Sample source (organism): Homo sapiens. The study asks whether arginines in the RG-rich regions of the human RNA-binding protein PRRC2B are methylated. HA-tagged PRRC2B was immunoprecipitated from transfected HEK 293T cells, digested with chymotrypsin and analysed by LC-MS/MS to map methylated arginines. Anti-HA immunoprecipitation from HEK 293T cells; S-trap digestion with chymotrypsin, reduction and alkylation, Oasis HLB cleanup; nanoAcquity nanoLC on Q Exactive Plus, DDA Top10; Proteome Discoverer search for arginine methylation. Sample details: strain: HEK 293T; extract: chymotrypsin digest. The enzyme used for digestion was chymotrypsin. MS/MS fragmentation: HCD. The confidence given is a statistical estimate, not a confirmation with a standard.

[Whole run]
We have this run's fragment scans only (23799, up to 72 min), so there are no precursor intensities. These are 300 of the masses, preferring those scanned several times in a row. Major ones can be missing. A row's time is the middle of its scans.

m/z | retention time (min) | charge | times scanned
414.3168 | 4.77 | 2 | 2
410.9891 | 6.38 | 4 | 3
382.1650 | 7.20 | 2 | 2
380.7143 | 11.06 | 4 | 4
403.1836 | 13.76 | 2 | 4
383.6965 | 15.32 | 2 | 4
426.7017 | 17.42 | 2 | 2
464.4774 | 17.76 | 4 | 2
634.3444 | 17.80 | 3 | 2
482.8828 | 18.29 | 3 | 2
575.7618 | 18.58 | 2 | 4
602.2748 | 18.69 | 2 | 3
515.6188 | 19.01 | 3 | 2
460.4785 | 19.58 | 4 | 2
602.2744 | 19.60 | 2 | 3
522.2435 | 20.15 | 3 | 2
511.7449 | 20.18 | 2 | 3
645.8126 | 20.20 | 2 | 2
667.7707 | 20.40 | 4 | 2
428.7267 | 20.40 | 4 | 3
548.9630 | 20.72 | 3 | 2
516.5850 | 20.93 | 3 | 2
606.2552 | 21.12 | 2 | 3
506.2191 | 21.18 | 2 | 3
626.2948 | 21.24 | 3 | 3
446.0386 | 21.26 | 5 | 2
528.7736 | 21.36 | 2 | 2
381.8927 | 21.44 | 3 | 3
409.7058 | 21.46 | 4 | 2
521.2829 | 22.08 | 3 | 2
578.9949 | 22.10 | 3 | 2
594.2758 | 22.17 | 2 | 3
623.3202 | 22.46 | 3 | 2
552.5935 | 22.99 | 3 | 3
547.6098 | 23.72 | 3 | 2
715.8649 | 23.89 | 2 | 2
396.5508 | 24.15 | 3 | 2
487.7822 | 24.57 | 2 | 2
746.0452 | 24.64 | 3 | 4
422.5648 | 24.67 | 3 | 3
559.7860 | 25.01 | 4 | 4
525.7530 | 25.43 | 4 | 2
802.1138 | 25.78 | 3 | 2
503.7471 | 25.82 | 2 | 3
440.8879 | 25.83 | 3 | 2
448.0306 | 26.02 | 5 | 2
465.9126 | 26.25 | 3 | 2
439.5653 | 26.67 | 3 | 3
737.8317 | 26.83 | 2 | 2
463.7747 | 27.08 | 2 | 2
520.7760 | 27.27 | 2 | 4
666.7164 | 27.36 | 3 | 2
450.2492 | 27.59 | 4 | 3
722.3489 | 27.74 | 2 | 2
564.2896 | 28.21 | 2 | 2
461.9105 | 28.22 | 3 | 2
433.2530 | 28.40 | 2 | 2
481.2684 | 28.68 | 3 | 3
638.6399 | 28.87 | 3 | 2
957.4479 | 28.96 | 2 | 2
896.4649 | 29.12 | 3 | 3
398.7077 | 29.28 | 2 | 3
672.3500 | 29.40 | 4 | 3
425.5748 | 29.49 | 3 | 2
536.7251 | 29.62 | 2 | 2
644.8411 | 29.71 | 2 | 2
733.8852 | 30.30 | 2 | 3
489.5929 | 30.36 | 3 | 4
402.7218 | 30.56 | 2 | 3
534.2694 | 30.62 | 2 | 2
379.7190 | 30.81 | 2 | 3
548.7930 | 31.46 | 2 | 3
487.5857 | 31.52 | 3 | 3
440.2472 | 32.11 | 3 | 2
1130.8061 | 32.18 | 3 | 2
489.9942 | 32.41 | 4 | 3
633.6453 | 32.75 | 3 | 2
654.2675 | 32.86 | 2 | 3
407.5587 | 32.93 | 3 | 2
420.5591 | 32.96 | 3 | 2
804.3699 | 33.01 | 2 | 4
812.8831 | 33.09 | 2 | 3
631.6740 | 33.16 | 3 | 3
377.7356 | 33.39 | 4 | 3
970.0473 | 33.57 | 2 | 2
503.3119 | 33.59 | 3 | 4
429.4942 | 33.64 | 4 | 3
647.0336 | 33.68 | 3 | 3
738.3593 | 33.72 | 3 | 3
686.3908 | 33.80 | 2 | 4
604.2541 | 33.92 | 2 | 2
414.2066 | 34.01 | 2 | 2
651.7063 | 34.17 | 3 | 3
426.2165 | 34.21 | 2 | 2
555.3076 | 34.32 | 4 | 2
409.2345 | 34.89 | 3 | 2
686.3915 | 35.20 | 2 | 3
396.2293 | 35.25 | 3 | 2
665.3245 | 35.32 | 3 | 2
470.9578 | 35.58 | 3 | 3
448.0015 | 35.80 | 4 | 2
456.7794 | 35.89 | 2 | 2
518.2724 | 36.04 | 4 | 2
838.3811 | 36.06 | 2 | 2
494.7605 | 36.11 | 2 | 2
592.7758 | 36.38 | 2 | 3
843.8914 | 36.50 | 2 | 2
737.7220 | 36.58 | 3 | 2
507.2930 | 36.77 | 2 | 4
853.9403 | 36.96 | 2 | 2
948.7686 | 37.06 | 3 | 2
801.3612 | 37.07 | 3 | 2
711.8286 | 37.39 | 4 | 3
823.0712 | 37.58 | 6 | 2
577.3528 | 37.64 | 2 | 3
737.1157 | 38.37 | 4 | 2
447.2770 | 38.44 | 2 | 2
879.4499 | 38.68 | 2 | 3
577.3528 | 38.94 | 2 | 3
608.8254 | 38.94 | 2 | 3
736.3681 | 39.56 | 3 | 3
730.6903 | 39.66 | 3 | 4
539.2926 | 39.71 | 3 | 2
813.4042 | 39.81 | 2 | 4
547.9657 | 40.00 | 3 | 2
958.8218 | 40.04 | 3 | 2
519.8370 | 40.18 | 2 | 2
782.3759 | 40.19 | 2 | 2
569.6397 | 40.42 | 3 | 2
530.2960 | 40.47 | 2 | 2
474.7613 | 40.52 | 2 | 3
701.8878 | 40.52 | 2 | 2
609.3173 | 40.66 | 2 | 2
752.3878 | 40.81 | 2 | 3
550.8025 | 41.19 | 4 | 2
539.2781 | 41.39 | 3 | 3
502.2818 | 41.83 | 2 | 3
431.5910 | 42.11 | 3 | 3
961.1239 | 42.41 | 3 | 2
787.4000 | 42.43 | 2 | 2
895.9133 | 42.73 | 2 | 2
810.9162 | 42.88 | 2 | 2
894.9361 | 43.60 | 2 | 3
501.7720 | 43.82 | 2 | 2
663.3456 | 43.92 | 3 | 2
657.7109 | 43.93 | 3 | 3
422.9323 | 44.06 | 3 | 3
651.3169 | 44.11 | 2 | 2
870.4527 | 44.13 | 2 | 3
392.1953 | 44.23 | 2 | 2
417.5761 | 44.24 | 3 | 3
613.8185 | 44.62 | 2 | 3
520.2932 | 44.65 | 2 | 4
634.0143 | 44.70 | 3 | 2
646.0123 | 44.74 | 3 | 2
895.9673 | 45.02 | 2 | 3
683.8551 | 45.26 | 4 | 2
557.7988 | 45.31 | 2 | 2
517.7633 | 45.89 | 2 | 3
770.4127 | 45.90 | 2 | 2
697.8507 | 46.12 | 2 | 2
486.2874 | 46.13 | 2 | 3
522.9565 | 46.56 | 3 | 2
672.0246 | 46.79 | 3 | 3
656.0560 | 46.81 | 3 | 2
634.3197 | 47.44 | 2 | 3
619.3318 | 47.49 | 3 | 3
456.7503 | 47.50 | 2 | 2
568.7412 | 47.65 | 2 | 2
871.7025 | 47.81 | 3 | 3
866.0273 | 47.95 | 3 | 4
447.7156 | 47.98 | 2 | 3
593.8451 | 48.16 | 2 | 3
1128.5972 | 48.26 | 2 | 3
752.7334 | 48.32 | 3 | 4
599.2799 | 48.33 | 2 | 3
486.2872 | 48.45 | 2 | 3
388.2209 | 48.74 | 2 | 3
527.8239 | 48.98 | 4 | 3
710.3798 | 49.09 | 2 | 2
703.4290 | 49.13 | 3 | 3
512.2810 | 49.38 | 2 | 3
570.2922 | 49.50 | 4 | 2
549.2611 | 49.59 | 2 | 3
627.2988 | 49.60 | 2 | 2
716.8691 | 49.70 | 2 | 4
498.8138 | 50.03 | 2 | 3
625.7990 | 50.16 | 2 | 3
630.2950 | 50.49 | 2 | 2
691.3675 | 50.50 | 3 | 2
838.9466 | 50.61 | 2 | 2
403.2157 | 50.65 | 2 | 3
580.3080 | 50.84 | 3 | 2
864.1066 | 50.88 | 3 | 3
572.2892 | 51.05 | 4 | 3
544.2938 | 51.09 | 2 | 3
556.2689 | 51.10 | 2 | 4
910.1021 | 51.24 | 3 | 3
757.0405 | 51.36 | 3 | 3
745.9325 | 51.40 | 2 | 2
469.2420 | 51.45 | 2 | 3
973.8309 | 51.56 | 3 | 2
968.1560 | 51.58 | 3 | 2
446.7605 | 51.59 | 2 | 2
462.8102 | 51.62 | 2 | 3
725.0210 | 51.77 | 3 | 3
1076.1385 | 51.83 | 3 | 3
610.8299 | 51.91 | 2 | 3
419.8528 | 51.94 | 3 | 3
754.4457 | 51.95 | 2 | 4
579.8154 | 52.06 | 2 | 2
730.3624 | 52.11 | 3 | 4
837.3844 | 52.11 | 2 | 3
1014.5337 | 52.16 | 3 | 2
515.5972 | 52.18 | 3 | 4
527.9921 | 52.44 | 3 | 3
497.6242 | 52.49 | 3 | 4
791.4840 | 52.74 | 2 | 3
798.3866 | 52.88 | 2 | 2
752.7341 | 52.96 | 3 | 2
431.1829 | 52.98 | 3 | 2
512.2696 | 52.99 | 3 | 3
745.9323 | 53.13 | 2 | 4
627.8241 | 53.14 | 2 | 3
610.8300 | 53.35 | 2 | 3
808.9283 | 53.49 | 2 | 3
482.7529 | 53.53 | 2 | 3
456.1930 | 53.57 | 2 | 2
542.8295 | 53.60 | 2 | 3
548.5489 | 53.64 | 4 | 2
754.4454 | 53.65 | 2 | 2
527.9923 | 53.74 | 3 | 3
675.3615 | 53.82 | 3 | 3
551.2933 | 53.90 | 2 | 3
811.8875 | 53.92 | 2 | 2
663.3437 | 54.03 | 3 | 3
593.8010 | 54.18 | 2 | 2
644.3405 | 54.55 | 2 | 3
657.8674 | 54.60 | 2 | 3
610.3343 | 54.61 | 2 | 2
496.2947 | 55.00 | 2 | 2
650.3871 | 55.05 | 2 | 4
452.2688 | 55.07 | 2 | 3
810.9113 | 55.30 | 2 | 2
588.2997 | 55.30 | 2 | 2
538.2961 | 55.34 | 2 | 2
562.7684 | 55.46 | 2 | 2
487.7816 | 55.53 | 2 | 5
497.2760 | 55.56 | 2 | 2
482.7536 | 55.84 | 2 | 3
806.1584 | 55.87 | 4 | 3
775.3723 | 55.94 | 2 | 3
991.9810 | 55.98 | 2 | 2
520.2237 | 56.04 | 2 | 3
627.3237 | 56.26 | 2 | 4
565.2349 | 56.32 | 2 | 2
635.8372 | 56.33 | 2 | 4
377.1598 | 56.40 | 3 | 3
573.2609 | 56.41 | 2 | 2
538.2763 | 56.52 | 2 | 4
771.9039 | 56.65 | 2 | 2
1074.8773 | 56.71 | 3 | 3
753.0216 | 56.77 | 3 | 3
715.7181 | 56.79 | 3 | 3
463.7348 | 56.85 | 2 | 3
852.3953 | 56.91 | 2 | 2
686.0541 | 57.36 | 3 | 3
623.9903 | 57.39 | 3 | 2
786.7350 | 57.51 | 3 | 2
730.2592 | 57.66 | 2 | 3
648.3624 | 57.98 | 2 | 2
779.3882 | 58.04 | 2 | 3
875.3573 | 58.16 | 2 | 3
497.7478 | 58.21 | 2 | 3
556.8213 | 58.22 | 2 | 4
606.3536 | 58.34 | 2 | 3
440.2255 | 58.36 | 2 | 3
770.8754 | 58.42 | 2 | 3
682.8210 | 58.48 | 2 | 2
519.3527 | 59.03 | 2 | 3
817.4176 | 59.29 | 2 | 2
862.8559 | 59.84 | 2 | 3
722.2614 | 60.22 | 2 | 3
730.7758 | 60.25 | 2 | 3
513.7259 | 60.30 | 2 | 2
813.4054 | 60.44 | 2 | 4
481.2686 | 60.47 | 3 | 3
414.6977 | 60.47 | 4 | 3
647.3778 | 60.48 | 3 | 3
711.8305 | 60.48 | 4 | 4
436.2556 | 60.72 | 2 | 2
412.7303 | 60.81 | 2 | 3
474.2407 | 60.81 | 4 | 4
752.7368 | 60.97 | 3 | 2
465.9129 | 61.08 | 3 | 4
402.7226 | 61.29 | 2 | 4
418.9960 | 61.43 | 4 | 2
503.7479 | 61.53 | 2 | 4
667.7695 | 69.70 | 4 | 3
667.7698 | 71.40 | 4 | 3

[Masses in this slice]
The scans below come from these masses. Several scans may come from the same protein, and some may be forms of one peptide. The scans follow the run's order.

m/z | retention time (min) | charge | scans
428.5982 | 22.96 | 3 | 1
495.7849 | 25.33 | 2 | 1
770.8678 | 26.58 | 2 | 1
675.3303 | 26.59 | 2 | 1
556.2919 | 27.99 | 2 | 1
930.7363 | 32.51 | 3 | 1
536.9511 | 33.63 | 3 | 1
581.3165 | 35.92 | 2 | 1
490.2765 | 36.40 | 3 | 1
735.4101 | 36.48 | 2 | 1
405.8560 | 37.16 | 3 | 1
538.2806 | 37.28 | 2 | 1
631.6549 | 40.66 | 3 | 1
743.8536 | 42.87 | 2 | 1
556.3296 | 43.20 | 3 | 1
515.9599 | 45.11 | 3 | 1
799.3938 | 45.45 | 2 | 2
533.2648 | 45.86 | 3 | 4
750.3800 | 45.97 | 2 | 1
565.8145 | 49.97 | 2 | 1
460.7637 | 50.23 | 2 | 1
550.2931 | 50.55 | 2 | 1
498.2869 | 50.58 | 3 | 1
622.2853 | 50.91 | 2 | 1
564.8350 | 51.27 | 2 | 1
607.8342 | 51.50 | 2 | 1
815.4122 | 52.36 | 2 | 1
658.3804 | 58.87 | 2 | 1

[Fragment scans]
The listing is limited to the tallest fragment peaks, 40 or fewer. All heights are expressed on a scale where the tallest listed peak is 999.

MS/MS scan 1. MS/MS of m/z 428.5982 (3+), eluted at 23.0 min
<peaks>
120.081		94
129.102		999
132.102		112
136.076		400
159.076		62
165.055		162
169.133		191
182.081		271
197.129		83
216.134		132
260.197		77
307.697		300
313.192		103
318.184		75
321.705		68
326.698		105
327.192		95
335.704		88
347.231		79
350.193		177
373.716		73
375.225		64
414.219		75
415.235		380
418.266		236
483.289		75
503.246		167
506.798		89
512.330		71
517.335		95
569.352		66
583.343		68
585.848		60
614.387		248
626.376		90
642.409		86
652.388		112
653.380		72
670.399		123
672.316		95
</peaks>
Peak assignments: y6^2 307.697 | y6 614.387 | y4 418.266 | b6 670.399 | b6-H2O 652.388 | y1 132.102 | b6-H2O^2 326.698 | y5 517.335 | b6-NH3^2 327.192 | b6^2 335.704 | a6 642.409 | y3 347.231 | y2 260.197 | int(PVASK) 483.289 | b4 512.330 | b5 569.352 | b7-H2O^2 375.225
Proposed peptides: {"KRVQGTPVASKL": 0.99}

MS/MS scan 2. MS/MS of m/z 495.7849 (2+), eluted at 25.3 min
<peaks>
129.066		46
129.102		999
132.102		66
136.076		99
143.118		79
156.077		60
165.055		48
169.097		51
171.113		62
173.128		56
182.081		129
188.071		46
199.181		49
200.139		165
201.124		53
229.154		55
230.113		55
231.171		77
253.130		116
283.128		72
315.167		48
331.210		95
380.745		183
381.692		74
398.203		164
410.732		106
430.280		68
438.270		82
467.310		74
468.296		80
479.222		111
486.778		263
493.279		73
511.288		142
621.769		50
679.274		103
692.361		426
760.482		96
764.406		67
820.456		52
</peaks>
Peak assignments: y6 692.361 | precursor-H2O^2 486.778 | int(KPGD) 398.203 | int(PGDKL) 511.288 | y1 182.081 | y7^2 410.732 | imm Y 136.076 | a2 143.118 | b2 171.113 | y7 820.456
Proposed peptides: {"VAKPGDKLY": 0.90}

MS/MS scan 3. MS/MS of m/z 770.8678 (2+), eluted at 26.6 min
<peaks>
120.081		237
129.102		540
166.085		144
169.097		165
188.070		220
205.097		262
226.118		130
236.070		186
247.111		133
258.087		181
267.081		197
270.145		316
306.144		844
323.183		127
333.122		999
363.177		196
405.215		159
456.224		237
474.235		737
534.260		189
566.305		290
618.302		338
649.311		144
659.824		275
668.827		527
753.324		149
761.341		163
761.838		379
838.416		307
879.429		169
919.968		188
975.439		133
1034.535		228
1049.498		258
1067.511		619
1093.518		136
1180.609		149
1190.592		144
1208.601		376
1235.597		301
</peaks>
Peak assignments: y2 306.144 | y4 474.235 | b10 1067.511 | b13^2 668.827 | b12^2 618.302 | int(TPA) 270.145 | b12 1235.597 | b5 566.305 | b13-H2O^2 659.824 | y1 205.097 | b10-H2O 1049.498 | y4-H2O 456.224 | b3-H2O 363.177 | b10^2 534.260 | b8 879.429 | int(PA) 169.097 | y12^2 649.311 | y9 975.439 | b2-H2O 226.118 | int(KHG) 323.183
Proposed peptides: {"DKHGKPTDSTPATW": 0.90}

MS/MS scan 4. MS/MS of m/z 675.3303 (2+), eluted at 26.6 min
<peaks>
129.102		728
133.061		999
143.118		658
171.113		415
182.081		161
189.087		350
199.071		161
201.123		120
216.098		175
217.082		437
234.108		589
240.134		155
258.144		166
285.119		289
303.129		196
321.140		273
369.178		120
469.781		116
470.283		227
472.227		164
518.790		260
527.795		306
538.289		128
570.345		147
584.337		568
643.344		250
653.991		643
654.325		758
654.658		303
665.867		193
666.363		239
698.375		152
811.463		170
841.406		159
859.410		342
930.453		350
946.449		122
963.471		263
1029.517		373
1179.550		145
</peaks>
Peak assignments: y1 133.061 | a2 143.118 | y2 234.108 | y2-NH3 217.082 | b2 171.113 | b11 1029.517 | b10 930.453 | int(ST) 189.087 | b9 859.410 | y3 321.140 | y10 963.471 | y3-H2O 303.129 | y2-H2O 216.098 | b3 258.144 | b9-H2O 841.406 | b3-H2O 240.134 | y12 1179.550 | y10-NH3 946.449 | b4-H2O 369.178 | int(LS) 201.123
Proposed peptides: {"GLSESDAKAAVSTN": 0.99}

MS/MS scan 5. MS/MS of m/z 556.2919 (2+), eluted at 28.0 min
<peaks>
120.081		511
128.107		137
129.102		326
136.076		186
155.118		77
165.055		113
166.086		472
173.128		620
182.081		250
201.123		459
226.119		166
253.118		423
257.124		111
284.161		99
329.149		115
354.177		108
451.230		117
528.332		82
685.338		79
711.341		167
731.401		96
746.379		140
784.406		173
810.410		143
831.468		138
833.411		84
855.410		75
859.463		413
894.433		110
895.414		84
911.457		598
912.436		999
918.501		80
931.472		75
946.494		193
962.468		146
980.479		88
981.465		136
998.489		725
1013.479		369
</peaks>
Peak assignments: y9 998.489 | a2 173.128 | y8 911.457 | imm F 120.081 | y1 166.086 | b2 201.123 | y2 253.118 | b8 859.463 | b9 946.494 | y6 711.341 | y7 810.410 | a8 831.468 | y9-NH3 981.465 | y8-NH3 894.433 | b3-H2O 284.161 | b7 731.401 | y9-H2O 980.479 | a9 918.501
Proposed peptides: {"ISTVRSSQSF": 0.99}

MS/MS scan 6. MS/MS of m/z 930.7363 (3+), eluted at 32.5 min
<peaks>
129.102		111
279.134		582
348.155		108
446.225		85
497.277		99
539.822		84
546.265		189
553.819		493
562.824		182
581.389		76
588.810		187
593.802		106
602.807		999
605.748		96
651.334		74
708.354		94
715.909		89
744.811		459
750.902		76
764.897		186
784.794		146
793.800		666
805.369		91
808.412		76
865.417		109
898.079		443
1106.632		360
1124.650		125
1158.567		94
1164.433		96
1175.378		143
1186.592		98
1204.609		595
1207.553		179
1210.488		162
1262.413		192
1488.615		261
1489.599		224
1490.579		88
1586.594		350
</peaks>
Peak assignments: none made
Proposed peptides: unidentified

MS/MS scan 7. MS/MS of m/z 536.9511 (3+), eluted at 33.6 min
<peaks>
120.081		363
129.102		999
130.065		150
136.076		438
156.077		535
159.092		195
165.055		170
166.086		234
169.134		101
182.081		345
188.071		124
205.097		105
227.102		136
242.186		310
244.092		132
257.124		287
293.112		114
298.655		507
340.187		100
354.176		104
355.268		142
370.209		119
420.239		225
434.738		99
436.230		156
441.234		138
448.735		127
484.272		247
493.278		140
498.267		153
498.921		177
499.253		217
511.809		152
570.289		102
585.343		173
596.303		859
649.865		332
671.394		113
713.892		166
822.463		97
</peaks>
Peak assignments: y5 596.303 | y1 156.077 | y5^2 298.655 | y2 257.124 | y4 499.253 | imm W 159.092 | b8-H2O^2 498.267 | int(PEIT) 441.234 | b2 244.092 | b7-H2O^2 448.735 | y3 370.209 | int(PEI) 340.187
Proposed peptides: {"ENVKEKWVPEITH": 0.99}

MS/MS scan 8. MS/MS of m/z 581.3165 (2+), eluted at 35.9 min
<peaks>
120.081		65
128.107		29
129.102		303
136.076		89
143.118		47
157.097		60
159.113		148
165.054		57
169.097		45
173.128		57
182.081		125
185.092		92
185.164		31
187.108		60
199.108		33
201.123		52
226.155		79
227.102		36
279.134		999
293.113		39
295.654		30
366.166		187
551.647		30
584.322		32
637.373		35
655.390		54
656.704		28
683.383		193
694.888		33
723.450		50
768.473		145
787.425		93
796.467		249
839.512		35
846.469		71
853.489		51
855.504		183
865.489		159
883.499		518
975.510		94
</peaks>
Peak assignments: y2 279.134 | b9 883.499 | b8 796.467 | b7 683.383 | y3 366.166 | a9 855.504 | b9-H2O 865.489 | int(SV-CO) 159.113 | a8 768.473 | y1 182.081 | b2 185.092 | imm Y 136.076 | int(SV) 187.108 | a2 157.097 | int(IS-CO) 173.128 | a7 655.390 | int(IS) 201.123 | int(SV-H2O) 169.097
Proposed peptides: {"SPRSVGVISPY": 0.99}

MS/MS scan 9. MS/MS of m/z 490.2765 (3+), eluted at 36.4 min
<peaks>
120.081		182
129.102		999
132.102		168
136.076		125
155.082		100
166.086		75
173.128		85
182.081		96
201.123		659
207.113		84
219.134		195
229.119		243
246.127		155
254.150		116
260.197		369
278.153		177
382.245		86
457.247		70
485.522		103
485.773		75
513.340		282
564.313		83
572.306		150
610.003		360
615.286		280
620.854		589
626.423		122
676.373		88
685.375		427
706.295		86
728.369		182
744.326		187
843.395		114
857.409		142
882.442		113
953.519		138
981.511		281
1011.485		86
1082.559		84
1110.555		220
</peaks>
Peak assignments: a2 201.123 | y12^2 620.854 | y13^2 685.375 | y2 260.197 | y5 513.340 | b2 229.119 | b11 1110.555 | b7 728.369 | y1 132.102 | y6 626.423 | int(PGV) 254.150 | b8 843.395 | int(PG) 155.082 | y13-H2O^2 676.373 | int(PGVK) 382.245 | a11 1082.559
Proposed peptides: {"VEGGRTQDLPGVKL": 0.99}

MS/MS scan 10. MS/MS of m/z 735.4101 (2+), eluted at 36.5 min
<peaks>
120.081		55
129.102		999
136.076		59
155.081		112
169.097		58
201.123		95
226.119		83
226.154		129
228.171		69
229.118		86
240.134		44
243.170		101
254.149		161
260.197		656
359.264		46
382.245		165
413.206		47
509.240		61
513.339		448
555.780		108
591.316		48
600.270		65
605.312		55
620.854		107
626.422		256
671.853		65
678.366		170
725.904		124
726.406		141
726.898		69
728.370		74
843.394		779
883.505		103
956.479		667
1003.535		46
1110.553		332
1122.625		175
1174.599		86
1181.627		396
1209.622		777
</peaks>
Peak assignments: b8 843.394 | b12 1209.622 | b9 956.479 | y2 260.197 | y5 513.339 | a12 1181.627 | b11 1110.553 | y6 626.422 | int(PGVK) 382.245 | int(PGV) 254.149 | precursor-H2O^2 M+1 726.406 | precursor-H2O^2 725.904 | int(PG) 155.081 | b11^2 555.780 | y12^2 620.854 | y2-NH3 243.170 | a2 201.123 | b2 229.118 | b7 728.370 | int(VK) 228.171 | b12^2 605.312 | y3 359.264
Proposed peptides: {"VEGGRTQDLPGVKL selected as M+1": 0.90}

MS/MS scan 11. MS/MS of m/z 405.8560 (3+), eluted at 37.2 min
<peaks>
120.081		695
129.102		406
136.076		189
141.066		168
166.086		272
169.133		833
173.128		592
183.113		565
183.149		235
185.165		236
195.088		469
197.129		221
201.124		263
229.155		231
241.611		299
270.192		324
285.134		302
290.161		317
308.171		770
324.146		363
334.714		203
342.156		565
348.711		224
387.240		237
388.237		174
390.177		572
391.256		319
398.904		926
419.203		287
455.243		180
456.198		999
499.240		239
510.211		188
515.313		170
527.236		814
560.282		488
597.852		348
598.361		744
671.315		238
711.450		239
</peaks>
Peak assignments: b4 456.198 | b5 527.236 | int(GIH) 308.171 | imm F 120.081 | y3 390.177 | b3 342.156 | y5 560.282 | b2 195.088 | b3-H2O 324.146 | a5 499.240 | y6-H2O 671.315 | b5-NH3 510.211 | int(GIHF) 455.243
Proposed peptides: {"HGFNAEGIHFS": 0.99}

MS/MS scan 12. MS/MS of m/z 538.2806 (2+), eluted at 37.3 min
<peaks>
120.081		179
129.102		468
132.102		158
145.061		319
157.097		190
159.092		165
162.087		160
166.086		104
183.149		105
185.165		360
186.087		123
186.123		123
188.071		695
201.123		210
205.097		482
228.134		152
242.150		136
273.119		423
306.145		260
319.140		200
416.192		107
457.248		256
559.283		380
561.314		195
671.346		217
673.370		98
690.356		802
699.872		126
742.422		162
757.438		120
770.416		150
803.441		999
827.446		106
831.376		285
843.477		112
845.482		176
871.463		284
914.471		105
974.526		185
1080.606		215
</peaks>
Peak assignments: y6 803.441 | y5 690.356 | y1 205.097 | b3 273.119 | b2 145.061 | b8 871.463 | y2 306.145 | y7-H2O^2 457.248 | b6 671.346 | int(VT) 201.123 | y4 561.314 | imm W 159.092 | a7 742.422 | b7 770.416 | int(QI) 242.150 | int(GQ) 186.087 | y7-NH3 914.471
Proposed peptides: {"SGQIERVTW": 0.99}

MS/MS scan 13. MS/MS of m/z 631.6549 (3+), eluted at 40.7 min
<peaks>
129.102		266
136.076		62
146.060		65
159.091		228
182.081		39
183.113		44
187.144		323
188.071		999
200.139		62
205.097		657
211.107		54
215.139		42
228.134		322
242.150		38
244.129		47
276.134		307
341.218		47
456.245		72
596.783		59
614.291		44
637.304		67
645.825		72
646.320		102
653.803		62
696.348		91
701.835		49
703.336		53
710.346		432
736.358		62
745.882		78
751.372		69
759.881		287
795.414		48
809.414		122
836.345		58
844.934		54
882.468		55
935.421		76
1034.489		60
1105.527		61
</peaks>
Peak assignments: y1 205.097 | b13^2 710.346 | b2 228.134 | y2 276.134 | b14^2 759.881 | imm W 159.091 | b15^2 809.414 | b12^2 645.825 | b4 456.245 | b14-NH3^2 751.372 | a2 200.139 | b8 882.468 | b16^2 844.934 | b2-NH3 211.107 | b13-NH3^2 701.835 | int(DK) 244.129 | b3 341.218
Proposed peptides: {"INLDKPSNPSSHEVVAW": 0.99}

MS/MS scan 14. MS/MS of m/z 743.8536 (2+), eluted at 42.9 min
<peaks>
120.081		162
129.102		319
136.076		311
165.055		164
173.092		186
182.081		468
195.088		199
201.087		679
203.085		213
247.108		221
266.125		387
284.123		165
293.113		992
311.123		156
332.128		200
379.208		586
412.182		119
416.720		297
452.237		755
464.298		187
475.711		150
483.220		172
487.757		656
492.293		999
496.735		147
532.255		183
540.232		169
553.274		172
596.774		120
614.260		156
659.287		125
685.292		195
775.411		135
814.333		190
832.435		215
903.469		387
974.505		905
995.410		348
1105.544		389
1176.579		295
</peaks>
Peak assignments: b5 492.293 | y2-H2O 293.113 | b11 974.505 | b10^2 452.237 | int(AE) 201.087 | b11^2 487.757 | b4 379.208 | y1 182.081 | b12 1105.544 | b3 266.125 | b10 903.469 | y10 995.410 | imm Y 136.076 | b9^2 416.720 | b13 1176.579 | b9 832.435 | int(AM) 203.085 | int(MAE) 332.128 | b2 195.088 | a5 464.298 | int(AE-CO) 173.092 | int(PGEGAA) 483.220 | b12^2 553.274 | int(PGE) 284.123 | y2 311.123 | b8 775.411 | int(PGEGA) 412.182
Proposed peptides: {"GHALLPGEGAAMAEY": 0.99}

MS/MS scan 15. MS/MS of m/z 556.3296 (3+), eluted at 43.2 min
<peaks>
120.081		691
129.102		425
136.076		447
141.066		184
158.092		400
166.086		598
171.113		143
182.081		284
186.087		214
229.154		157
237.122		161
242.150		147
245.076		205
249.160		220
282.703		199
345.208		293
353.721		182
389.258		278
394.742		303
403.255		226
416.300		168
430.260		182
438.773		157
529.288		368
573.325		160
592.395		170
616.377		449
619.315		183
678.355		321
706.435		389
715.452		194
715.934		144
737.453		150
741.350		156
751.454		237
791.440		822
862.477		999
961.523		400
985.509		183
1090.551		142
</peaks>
Peak assignments: y8 862.477 | y7 791.440 | imm F 120.081 | y1 166.086 | b6 706.435 | y10-H2O^2 529.288 | y6 678.355 | b7-NH3^2 394.742 | b6-NH3^2 345.208 | b14^2 751.454 | b7^2 403.255 | b8-NH3^2 430.260 | b6^2 353.721 | b5 592.395 | y2 237.122 | b8^2 438.773 | int(GLA) 242.150 | b13^2 715.934 | int(VA) 171.113
Proposed peptides: {"KRPPINVAIDRGLAF": 0.99}

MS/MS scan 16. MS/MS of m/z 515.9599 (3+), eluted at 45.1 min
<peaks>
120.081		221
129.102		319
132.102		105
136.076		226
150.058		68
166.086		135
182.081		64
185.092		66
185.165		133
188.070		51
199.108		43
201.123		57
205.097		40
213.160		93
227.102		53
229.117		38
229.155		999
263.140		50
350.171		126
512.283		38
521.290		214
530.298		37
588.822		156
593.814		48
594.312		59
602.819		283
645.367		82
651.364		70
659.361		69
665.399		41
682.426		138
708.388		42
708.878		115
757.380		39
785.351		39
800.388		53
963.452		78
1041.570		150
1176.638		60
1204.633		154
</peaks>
Peak assignments: y2 229.155 | b10^2 602.819 | imm Y 136.076 | b9^2 521.290 | b10 1204.633 | b9 1041.570 | y1 132.102 | b11^2 659.361 | a10 1176.638 | b10-NH3^2 594.312 | b10-H2O^2 593.814 | b9-H2O^2 512.283
Proposed peptides: {"LKTNREGLEYIPL": 0.90}

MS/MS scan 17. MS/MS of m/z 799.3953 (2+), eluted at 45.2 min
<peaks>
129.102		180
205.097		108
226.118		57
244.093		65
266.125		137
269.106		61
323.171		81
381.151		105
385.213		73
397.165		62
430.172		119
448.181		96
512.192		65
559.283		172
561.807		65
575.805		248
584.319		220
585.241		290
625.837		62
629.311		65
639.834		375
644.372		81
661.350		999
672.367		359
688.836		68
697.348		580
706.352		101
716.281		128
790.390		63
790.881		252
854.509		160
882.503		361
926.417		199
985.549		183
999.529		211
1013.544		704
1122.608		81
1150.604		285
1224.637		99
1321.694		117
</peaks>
Peak assignments: b9 1013.544 | b12^2 697.348 | b11^2 639.834 | b8 882.503 | b6 672.367 | y4 585.241 | b10 1150.604 | precursor-NH3^2 790.881 | b10^2 575.805 | y7 926.417 | a9 985.549 | b5 559.283 | a8 854.509 | int(HQ) 266.125 | y5 716.281 | y3-H2O 430.172 | y1 205.097 | int(HQD) 381.151 | y3 448.181 | a6 644.372 | a10 1122.608 | b7^2 385.213 | b12-NH3^2 688.836 | int(QD) 244.093 | int(MHQD) 512.192 | precursor-H2O^2 790.390 | int(MHQ) 397.165 | int(MH) 269.106
Proposed peptides: {"RSVSELPIMHQDW": 0.99}

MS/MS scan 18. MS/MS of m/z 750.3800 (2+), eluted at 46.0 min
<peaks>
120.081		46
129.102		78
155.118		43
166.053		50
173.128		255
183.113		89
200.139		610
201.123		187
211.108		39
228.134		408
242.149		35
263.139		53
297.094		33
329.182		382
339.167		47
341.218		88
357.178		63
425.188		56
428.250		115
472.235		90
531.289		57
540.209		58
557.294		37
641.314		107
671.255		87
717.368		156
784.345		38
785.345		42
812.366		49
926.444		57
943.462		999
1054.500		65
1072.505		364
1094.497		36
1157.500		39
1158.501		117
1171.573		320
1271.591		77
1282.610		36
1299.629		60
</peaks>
Peak assignments: y7 943.462 | int(QV-CO) 200.139 | int(QV) 228.134 | b3 329.182 | y8 1072.505 | y9 1171.573 | a2 173.128 | b2 201.123 | y5 717.368 | b4 428.250 | y10-H2O^2 641.314 | y7^2 472.235 | b2-H2O 183.113 | int(LQV) 341.218 | y8-H2O 1054.500 | y3-H2O 357.178 | y10 1299.629 | y7-NH3 926.444 | y4 531.289 | int(PEWRNE) 812.366 | b5 557.294 | y10-NH3 1282.610 | int(LQ) 242.149
Proposed peptides: {"SLQVEPEWRNEL": 0.99}

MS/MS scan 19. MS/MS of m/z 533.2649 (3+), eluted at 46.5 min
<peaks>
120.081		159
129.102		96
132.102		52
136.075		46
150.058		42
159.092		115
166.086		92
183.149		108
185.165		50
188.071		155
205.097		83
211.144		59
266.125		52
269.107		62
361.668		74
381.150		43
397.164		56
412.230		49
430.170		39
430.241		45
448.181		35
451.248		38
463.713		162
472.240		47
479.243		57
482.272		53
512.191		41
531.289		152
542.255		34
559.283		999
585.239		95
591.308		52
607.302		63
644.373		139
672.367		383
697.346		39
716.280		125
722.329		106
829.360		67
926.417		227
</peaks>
The same neutral mass as scan 17, in a different charge state. The peaks in common include scan 17's b5, b6, b12^2, y1, y3, y4, y5 and y7.
Peak assignments: b5 559.283 | b6 672.367 | y7 926.417 | y7^2 463.713 | a5 531.289 | a6 644.373 | y5 716.280 | imm W 159.092 | int(LP-CO) 183.149 | int(PIMHQD) 722.329 | y4 585.239 | y1 205.097 | y6 829.360 | int(PIMHQ) 607.302 | int(MH) 269.107 | int(LP) 211.144 | int(PIMH) 479.243 | int(MHQ) 397.164 | int(HQ) 266.125 | b4-H2O 412.230 | b4 430.241 | int(HQD) 381.150 | int(MHQD) 512.191 | b12^2 697.346 | y3-H2O 430.170 | y3 448.181 | b5-NH3 542.255
Proposed peptides: {"RSVSELPIMHQDW": 0.99}

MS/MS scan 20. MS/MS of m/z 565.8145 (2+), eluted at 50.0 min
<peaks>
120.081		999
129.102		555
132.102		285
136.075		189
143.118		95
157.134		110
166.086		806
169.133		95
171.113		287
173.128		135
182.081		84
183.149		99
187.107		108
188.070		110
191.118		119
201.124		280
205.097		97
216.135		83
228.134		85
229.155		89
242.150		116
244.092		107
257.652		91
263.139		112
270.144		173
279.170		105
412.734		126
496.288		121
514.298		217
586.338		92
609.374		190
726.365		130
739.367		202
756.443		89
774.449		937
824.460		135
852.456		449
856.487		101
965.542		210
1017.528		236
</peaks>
Peak assignments: imm F 120.081 | y6 774.449 | y1 166.086 | b8 852.456 | b2 171.113 | y9 1017.528 | b9 965.542 | b7 739.367 | int(PREII) 609.374 | a8 824.460 | int(PREI) 496.288 | b3 242.150 | int(GAD) 244.092 | y2 279.170 | a2 143.118 | y6-H2O 756.443
Proposed peptides: {"IGADPREIIF": 0.99}

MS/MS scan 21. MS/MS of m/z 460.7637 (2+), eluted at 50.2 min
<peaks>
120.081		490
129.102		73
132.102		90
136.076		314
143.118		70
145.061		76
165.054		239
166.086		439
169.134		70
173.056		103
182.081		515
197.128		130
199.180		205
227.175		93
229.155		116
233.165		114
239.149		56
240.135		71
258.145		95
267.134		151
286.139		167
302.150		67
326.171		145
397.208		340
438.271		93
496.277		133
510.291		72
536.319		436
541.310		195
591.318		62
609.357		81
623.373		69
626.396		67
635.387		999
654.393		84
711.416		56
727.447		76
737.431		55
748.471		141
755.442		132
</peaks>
Peak assignments: y5 635.387 | imm F 120.081 | y1 166.086 | y4 536.319 | b5 541.310 | b3 286.139 | y2 267.134 | y6 748.471 | b7 755.442 | b2 173.056 | a3 258.145 | b6 654.393 | a2 145.061 | a7 727.447 | a6 626.396 | b7-H2O 737.431
Proposed peptides: {"DGLVRITF": 0.99}

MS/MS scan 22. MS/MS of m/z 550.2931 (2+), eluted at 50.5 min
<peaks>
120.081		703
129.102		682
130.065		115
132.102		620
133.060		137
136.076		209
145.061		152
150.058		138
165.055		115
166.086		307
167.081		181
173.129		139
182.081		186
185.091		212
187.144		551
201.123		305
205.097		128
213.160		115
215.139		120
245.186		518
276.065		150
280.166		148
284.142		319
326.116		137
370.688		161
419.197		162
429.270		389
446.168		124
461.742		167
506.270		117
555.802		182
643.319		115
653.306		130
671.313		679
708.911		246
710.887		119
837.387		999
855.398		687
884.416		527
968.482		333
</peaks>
Peak assignments: b8-H2O 837.387 | b8 855.398 | b6 671.313 | y1 132.102 | y2 245.186 | y4 429.270 | b9 968.482 | int(SL) 201.123 | int(PS) 185.091 | int(PS-H2O) 167.081 | b8-H2O^2 419.197 | b2 145.061 | int(SL-CO) 173.129 | b6-H2O 653.306 | a6 643.319
Proposed peptides: {"GSDKPWPSLL": 0.90}

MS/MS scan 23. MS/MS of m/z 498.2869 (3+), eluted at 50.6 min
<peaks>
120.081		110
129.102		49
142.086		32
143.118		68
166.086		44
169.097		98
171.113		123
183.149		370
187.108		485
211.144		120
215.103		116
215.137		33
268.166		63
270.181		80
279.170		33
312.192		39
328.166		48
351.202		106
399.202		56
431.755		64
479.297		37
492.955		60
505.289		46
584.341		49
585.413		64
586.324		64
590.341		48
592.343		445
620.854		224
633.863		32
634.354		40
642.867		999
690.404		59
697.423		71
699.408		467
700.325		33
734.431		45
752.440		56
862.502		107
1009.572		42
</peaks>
Peak assignments: a2 187.108 | b2 215.103 | imm F 120.081 | y7 862.502 | int(VVA) 270.181 | int(PKTEKL) 697.423 | y7^2 431.755 | int(PKTEK) 584.341 | y10^2 590.341 | y8^2 505.289 | y1 166.086 | y8 1009.572 | y2 279.170
Proposed peptides: {"DVVAVFPKTEKLF": 0.95}

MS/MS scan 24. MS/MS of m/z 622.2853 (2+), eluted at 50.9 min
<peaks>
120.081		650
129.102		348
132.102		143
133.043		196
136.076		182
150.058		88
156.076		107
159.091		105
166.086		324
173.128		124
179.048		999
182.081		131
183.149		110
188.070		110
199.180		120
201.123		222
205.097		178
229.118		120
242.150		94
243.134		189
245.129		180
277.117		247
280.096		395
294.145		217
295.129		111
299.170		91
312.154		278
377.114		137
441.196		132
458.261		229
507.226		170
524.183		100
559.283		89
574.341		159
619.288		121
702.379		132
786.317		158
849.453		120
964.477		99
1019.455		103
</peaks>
Peak assignments: y1 179.048 | imm F 120.081 | y2 280.096 | b4 458.261 | imm C(cam) 133.043 | int(PFFD) 507.226 | y6 786.317 | y3-H2O 377.114 | b6 702.379 | b7 849.453 | y4-H2O 524.183 | b8 964.477
Proposed peptides: {"KTDLPFFDTC[+57.0215]": 0.99}

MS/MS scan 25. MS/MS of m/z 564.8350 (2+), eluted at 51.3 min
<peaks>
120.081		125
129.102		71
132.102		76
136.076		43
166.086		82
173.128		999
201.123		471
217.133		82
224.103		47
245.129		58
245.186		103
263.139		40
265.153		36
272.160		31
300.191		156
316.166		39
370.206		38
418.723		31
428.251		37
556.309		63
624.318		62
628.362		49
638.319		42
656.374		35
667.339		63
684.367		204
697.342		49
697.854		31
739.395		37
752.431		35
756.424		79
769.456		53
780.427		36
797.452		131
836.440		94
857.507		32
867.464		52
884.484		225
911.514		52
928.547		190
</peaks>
Peak assignments: a2 173.128 | b2 201.123 | b8 884.484 | y8 928.547 | y2 245.186 | b7 756.424 | y1 132.102 | y8-NH3 911.514 | b8-NH3 867.464 | b6 628.362 | b7-NH3^2 370.206 | b7-NH3 739.395 | int(IADK) 428.251 | y7 857.507 | b3 272.160
Proposed peptides: {"SIADKIQQIL": 0.99}

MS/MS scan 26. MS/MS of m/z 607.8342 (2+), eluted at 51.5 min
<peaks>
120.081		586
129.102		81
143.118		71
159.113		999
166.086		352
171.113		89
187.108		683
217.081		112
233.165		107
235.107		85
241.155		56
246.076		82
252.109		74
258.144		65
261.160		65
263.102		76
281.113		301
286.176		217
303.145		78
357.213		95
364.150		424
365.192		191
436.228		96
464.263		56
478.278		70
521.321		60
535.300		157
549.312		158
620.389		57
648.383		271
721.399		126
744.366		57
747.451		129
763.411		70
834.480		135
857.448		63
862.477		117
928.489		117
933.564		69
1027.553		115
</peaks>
Peak assignments: a2 159.113 | b2 187.108 | imm F 120.081 | y1 166.086 | y2 281.113 | b3 286.176 | int(INH) 365.192 | b8 834.480 | b7 721.399 | y8 928.489 | y9 1027.553 | int(AINH) 436.228 | b4 357.213 | int(VA) 171.113 | y2-H2O 263.102 | int(NH) 252.109 | int(VA-CO) 143.118 | int(INHI) 478.278 | y7 857.448 | y6 744.366 | int(NHIV) 464.263
Proposed peptides: {"SVVAINHIVDF selected as M+1": 0.99}

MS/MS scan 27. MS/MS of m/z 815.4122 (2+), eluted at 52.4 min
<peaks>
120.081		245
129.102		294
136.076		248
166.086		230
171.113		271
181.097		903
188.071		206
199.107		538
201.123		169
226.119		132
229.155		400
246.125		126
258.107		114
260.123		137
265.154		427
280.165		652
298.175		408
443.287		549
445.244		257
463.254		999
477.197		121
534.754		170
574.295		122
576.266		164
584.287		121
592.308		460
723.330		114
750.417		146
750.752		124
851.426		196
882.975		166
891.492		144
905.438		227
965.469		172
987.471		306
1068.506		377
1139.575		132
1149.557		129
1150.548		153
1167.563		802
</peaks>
Peak assignments: y4 463.254 | int(PT-H2O) 181.097 | b10 1167.563 | int(VPT-H2O) 280.165 | int(PT) 199.107 | b5 592.308 | y2 265.154 | int(VPT) 298.175 | b9 1068.506 | int(PT-CO) 171.113 | b4 445.244 | imm Y 136.076 | imm F 120.081 | y1 166.086 | b8 905.438 | b9^2 534.754 | int(TV) 201.123 | int(PSEYV) 576.266 | b10-NH3 1150.548 | a10 1139.575 | b10-H2O 1149.557 | b5-H2O 574.295 | int(PSEY) 477.197 | b10^2 584.287
Proposed peptides: {"TTNKFPSEYVPTVF": 0.99}

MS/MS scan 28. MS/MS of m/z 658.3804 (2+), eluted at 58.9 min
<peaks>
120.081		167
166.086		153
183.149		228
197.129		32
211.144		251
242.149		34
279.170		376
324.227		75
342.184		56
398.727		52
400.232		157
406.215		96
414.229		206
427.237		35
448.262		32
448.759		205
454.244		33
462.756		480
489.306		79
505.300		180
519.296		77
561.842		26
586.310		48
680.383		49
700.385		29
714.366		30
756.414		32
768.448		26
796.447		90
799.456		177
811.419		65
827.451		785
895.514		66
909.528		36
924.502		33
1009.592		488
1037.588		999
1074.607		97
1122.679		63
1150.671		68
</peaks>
Peak assignments: b10 1037.588 | b8 827.451 | a10 1009.592 | b9^2 462.756 | y2 279.170 | int(LP) 211.144 | int(LP-CO) 183.149 | b8^2 414.229 | a8 799.456 | imm F 120.081 | y1 166.086 | y9 1074.607 | y4 489.306 | b10^2 519.296 | int(PII) 324.227 | b11 1150.671 | a11 1122.679 | b7 680.383 | int(PRQGF) 586.310 | b3 242.149 | b9 924.502 | b9-NH3^2 454.244
Proposed peptides: {"AGLPRQGFPIIF": 0.99}

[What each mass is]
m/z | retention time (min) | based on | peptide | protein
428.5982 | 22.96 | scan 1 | KRVQGTPVASKL | DIMT1
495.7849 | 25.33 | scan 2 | VAKPGDKLY | DIMT1
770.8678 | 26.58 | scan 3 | DKHGKPTDSTPATW | DKC1
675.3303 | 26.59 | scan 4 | GLSESDAKAAVSTN | RPP30
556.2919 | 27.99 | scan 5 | ISTVRSSQSF | MOV10
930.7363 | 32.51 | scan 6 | no label | -
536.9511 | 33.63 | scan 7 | ENVKEKWVPEITH | CDC42
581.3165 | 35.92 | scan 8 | SPRSVGVISPY | MOV10
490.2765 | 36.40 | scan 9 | VEGGRTQDLPGVKL | MRPS12
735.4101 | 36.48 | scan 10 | VEGGRTQDLPGVKL selected as M+1 | MRPS12
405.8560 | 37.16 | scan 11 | HGFNAEGIHFS | DIMT1
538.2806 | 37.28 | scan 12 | SGQIERVTW | PWP1
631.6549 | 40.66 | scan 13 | INLDKPSNPSSHEVVAW | DKC1
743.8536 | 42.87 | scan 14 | GHALLPGEGAAMAEY | NKAP (or a close relative)
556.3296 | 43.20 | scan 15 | KRPPINVAIDRGLAF | RPP30
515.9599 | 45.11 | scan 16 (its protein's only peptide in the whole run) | LKTNREGLEYIPL | DHCR24 (rests on one peptide)
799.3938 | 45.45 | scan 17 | RSVSELPIMHQDW | -
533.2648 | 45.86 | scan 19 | RSVSELPIMHQDW | -
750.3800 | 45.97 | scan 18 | SLQVEPEWRNEL | MOV10
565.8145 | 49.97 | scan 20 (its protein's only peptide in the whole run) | IGADPREIIF | NFS1 (rests on one peptide)
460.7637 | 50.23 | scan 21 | DGLVRITF | DIMT1
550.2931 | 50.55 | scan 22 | GSDKPWPSLL | NKAP
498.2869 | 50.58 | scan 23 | DVVAVFPKTEKLF | RPP30
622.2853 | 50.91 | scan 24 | KTDLPFFDTC[+57.0215] | DIMT1
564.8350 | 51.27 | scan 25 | SIADKIQQIL | DIMT1
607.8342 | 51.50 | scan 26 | SVVAINHIVDF selected as M+1 | RPP30
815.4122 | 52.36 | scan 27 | TTNKFPSEYVPTVF | CDC42
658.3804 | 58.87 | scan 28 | AGLPRQGFPIIF | MOV10

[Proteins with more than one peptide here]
- Scans 1, 2, 11, 21, 24 and 25: 6 peptides of Dimethyladenosine transferase (DIMT1, Q9UNQ2). These scans cover residues 96-107, 116-125, 164-172, 224-231, 271-280 and 303-313 of its 313 residues.
- Scans 3 and 13: 2 peptides of H/ACA ribonucleoprotein complex subunit DKC1 (DKC1, O60832). These scans cover residues 92-108 and 399-412 of its 514 residues.
- Scans 4, 15, 23 and 26: 4 peptides of Ribonuclease P protein subunit p30 (RPP30, P78346). These scans cover residues 31-41, 101-113, 138-152 and 211-224 of its 268 residues.
- Scans 5, 8, 18 and 28: 4 peptides of Helicase MOV-10 (MOV10, Q9HCE1). These scans cover residues 767-778, 823-833, 878-887 and 992-1003 of its 1003 residues.
- Scans 7 and 27: 2 peptides of Cell division control protein 42 homolog (CDC42, P60953). These scans cover residues 24-37 and 91-103 of its 191 residues.
- Scans 14 and 22: 2 peptides of NF-kappa-B-activating protein (NKAP, Q8N5F7). These scans cover residues 109-118 and 310-324 of its 415 residues. 1 of the peptides could also come from a close relative.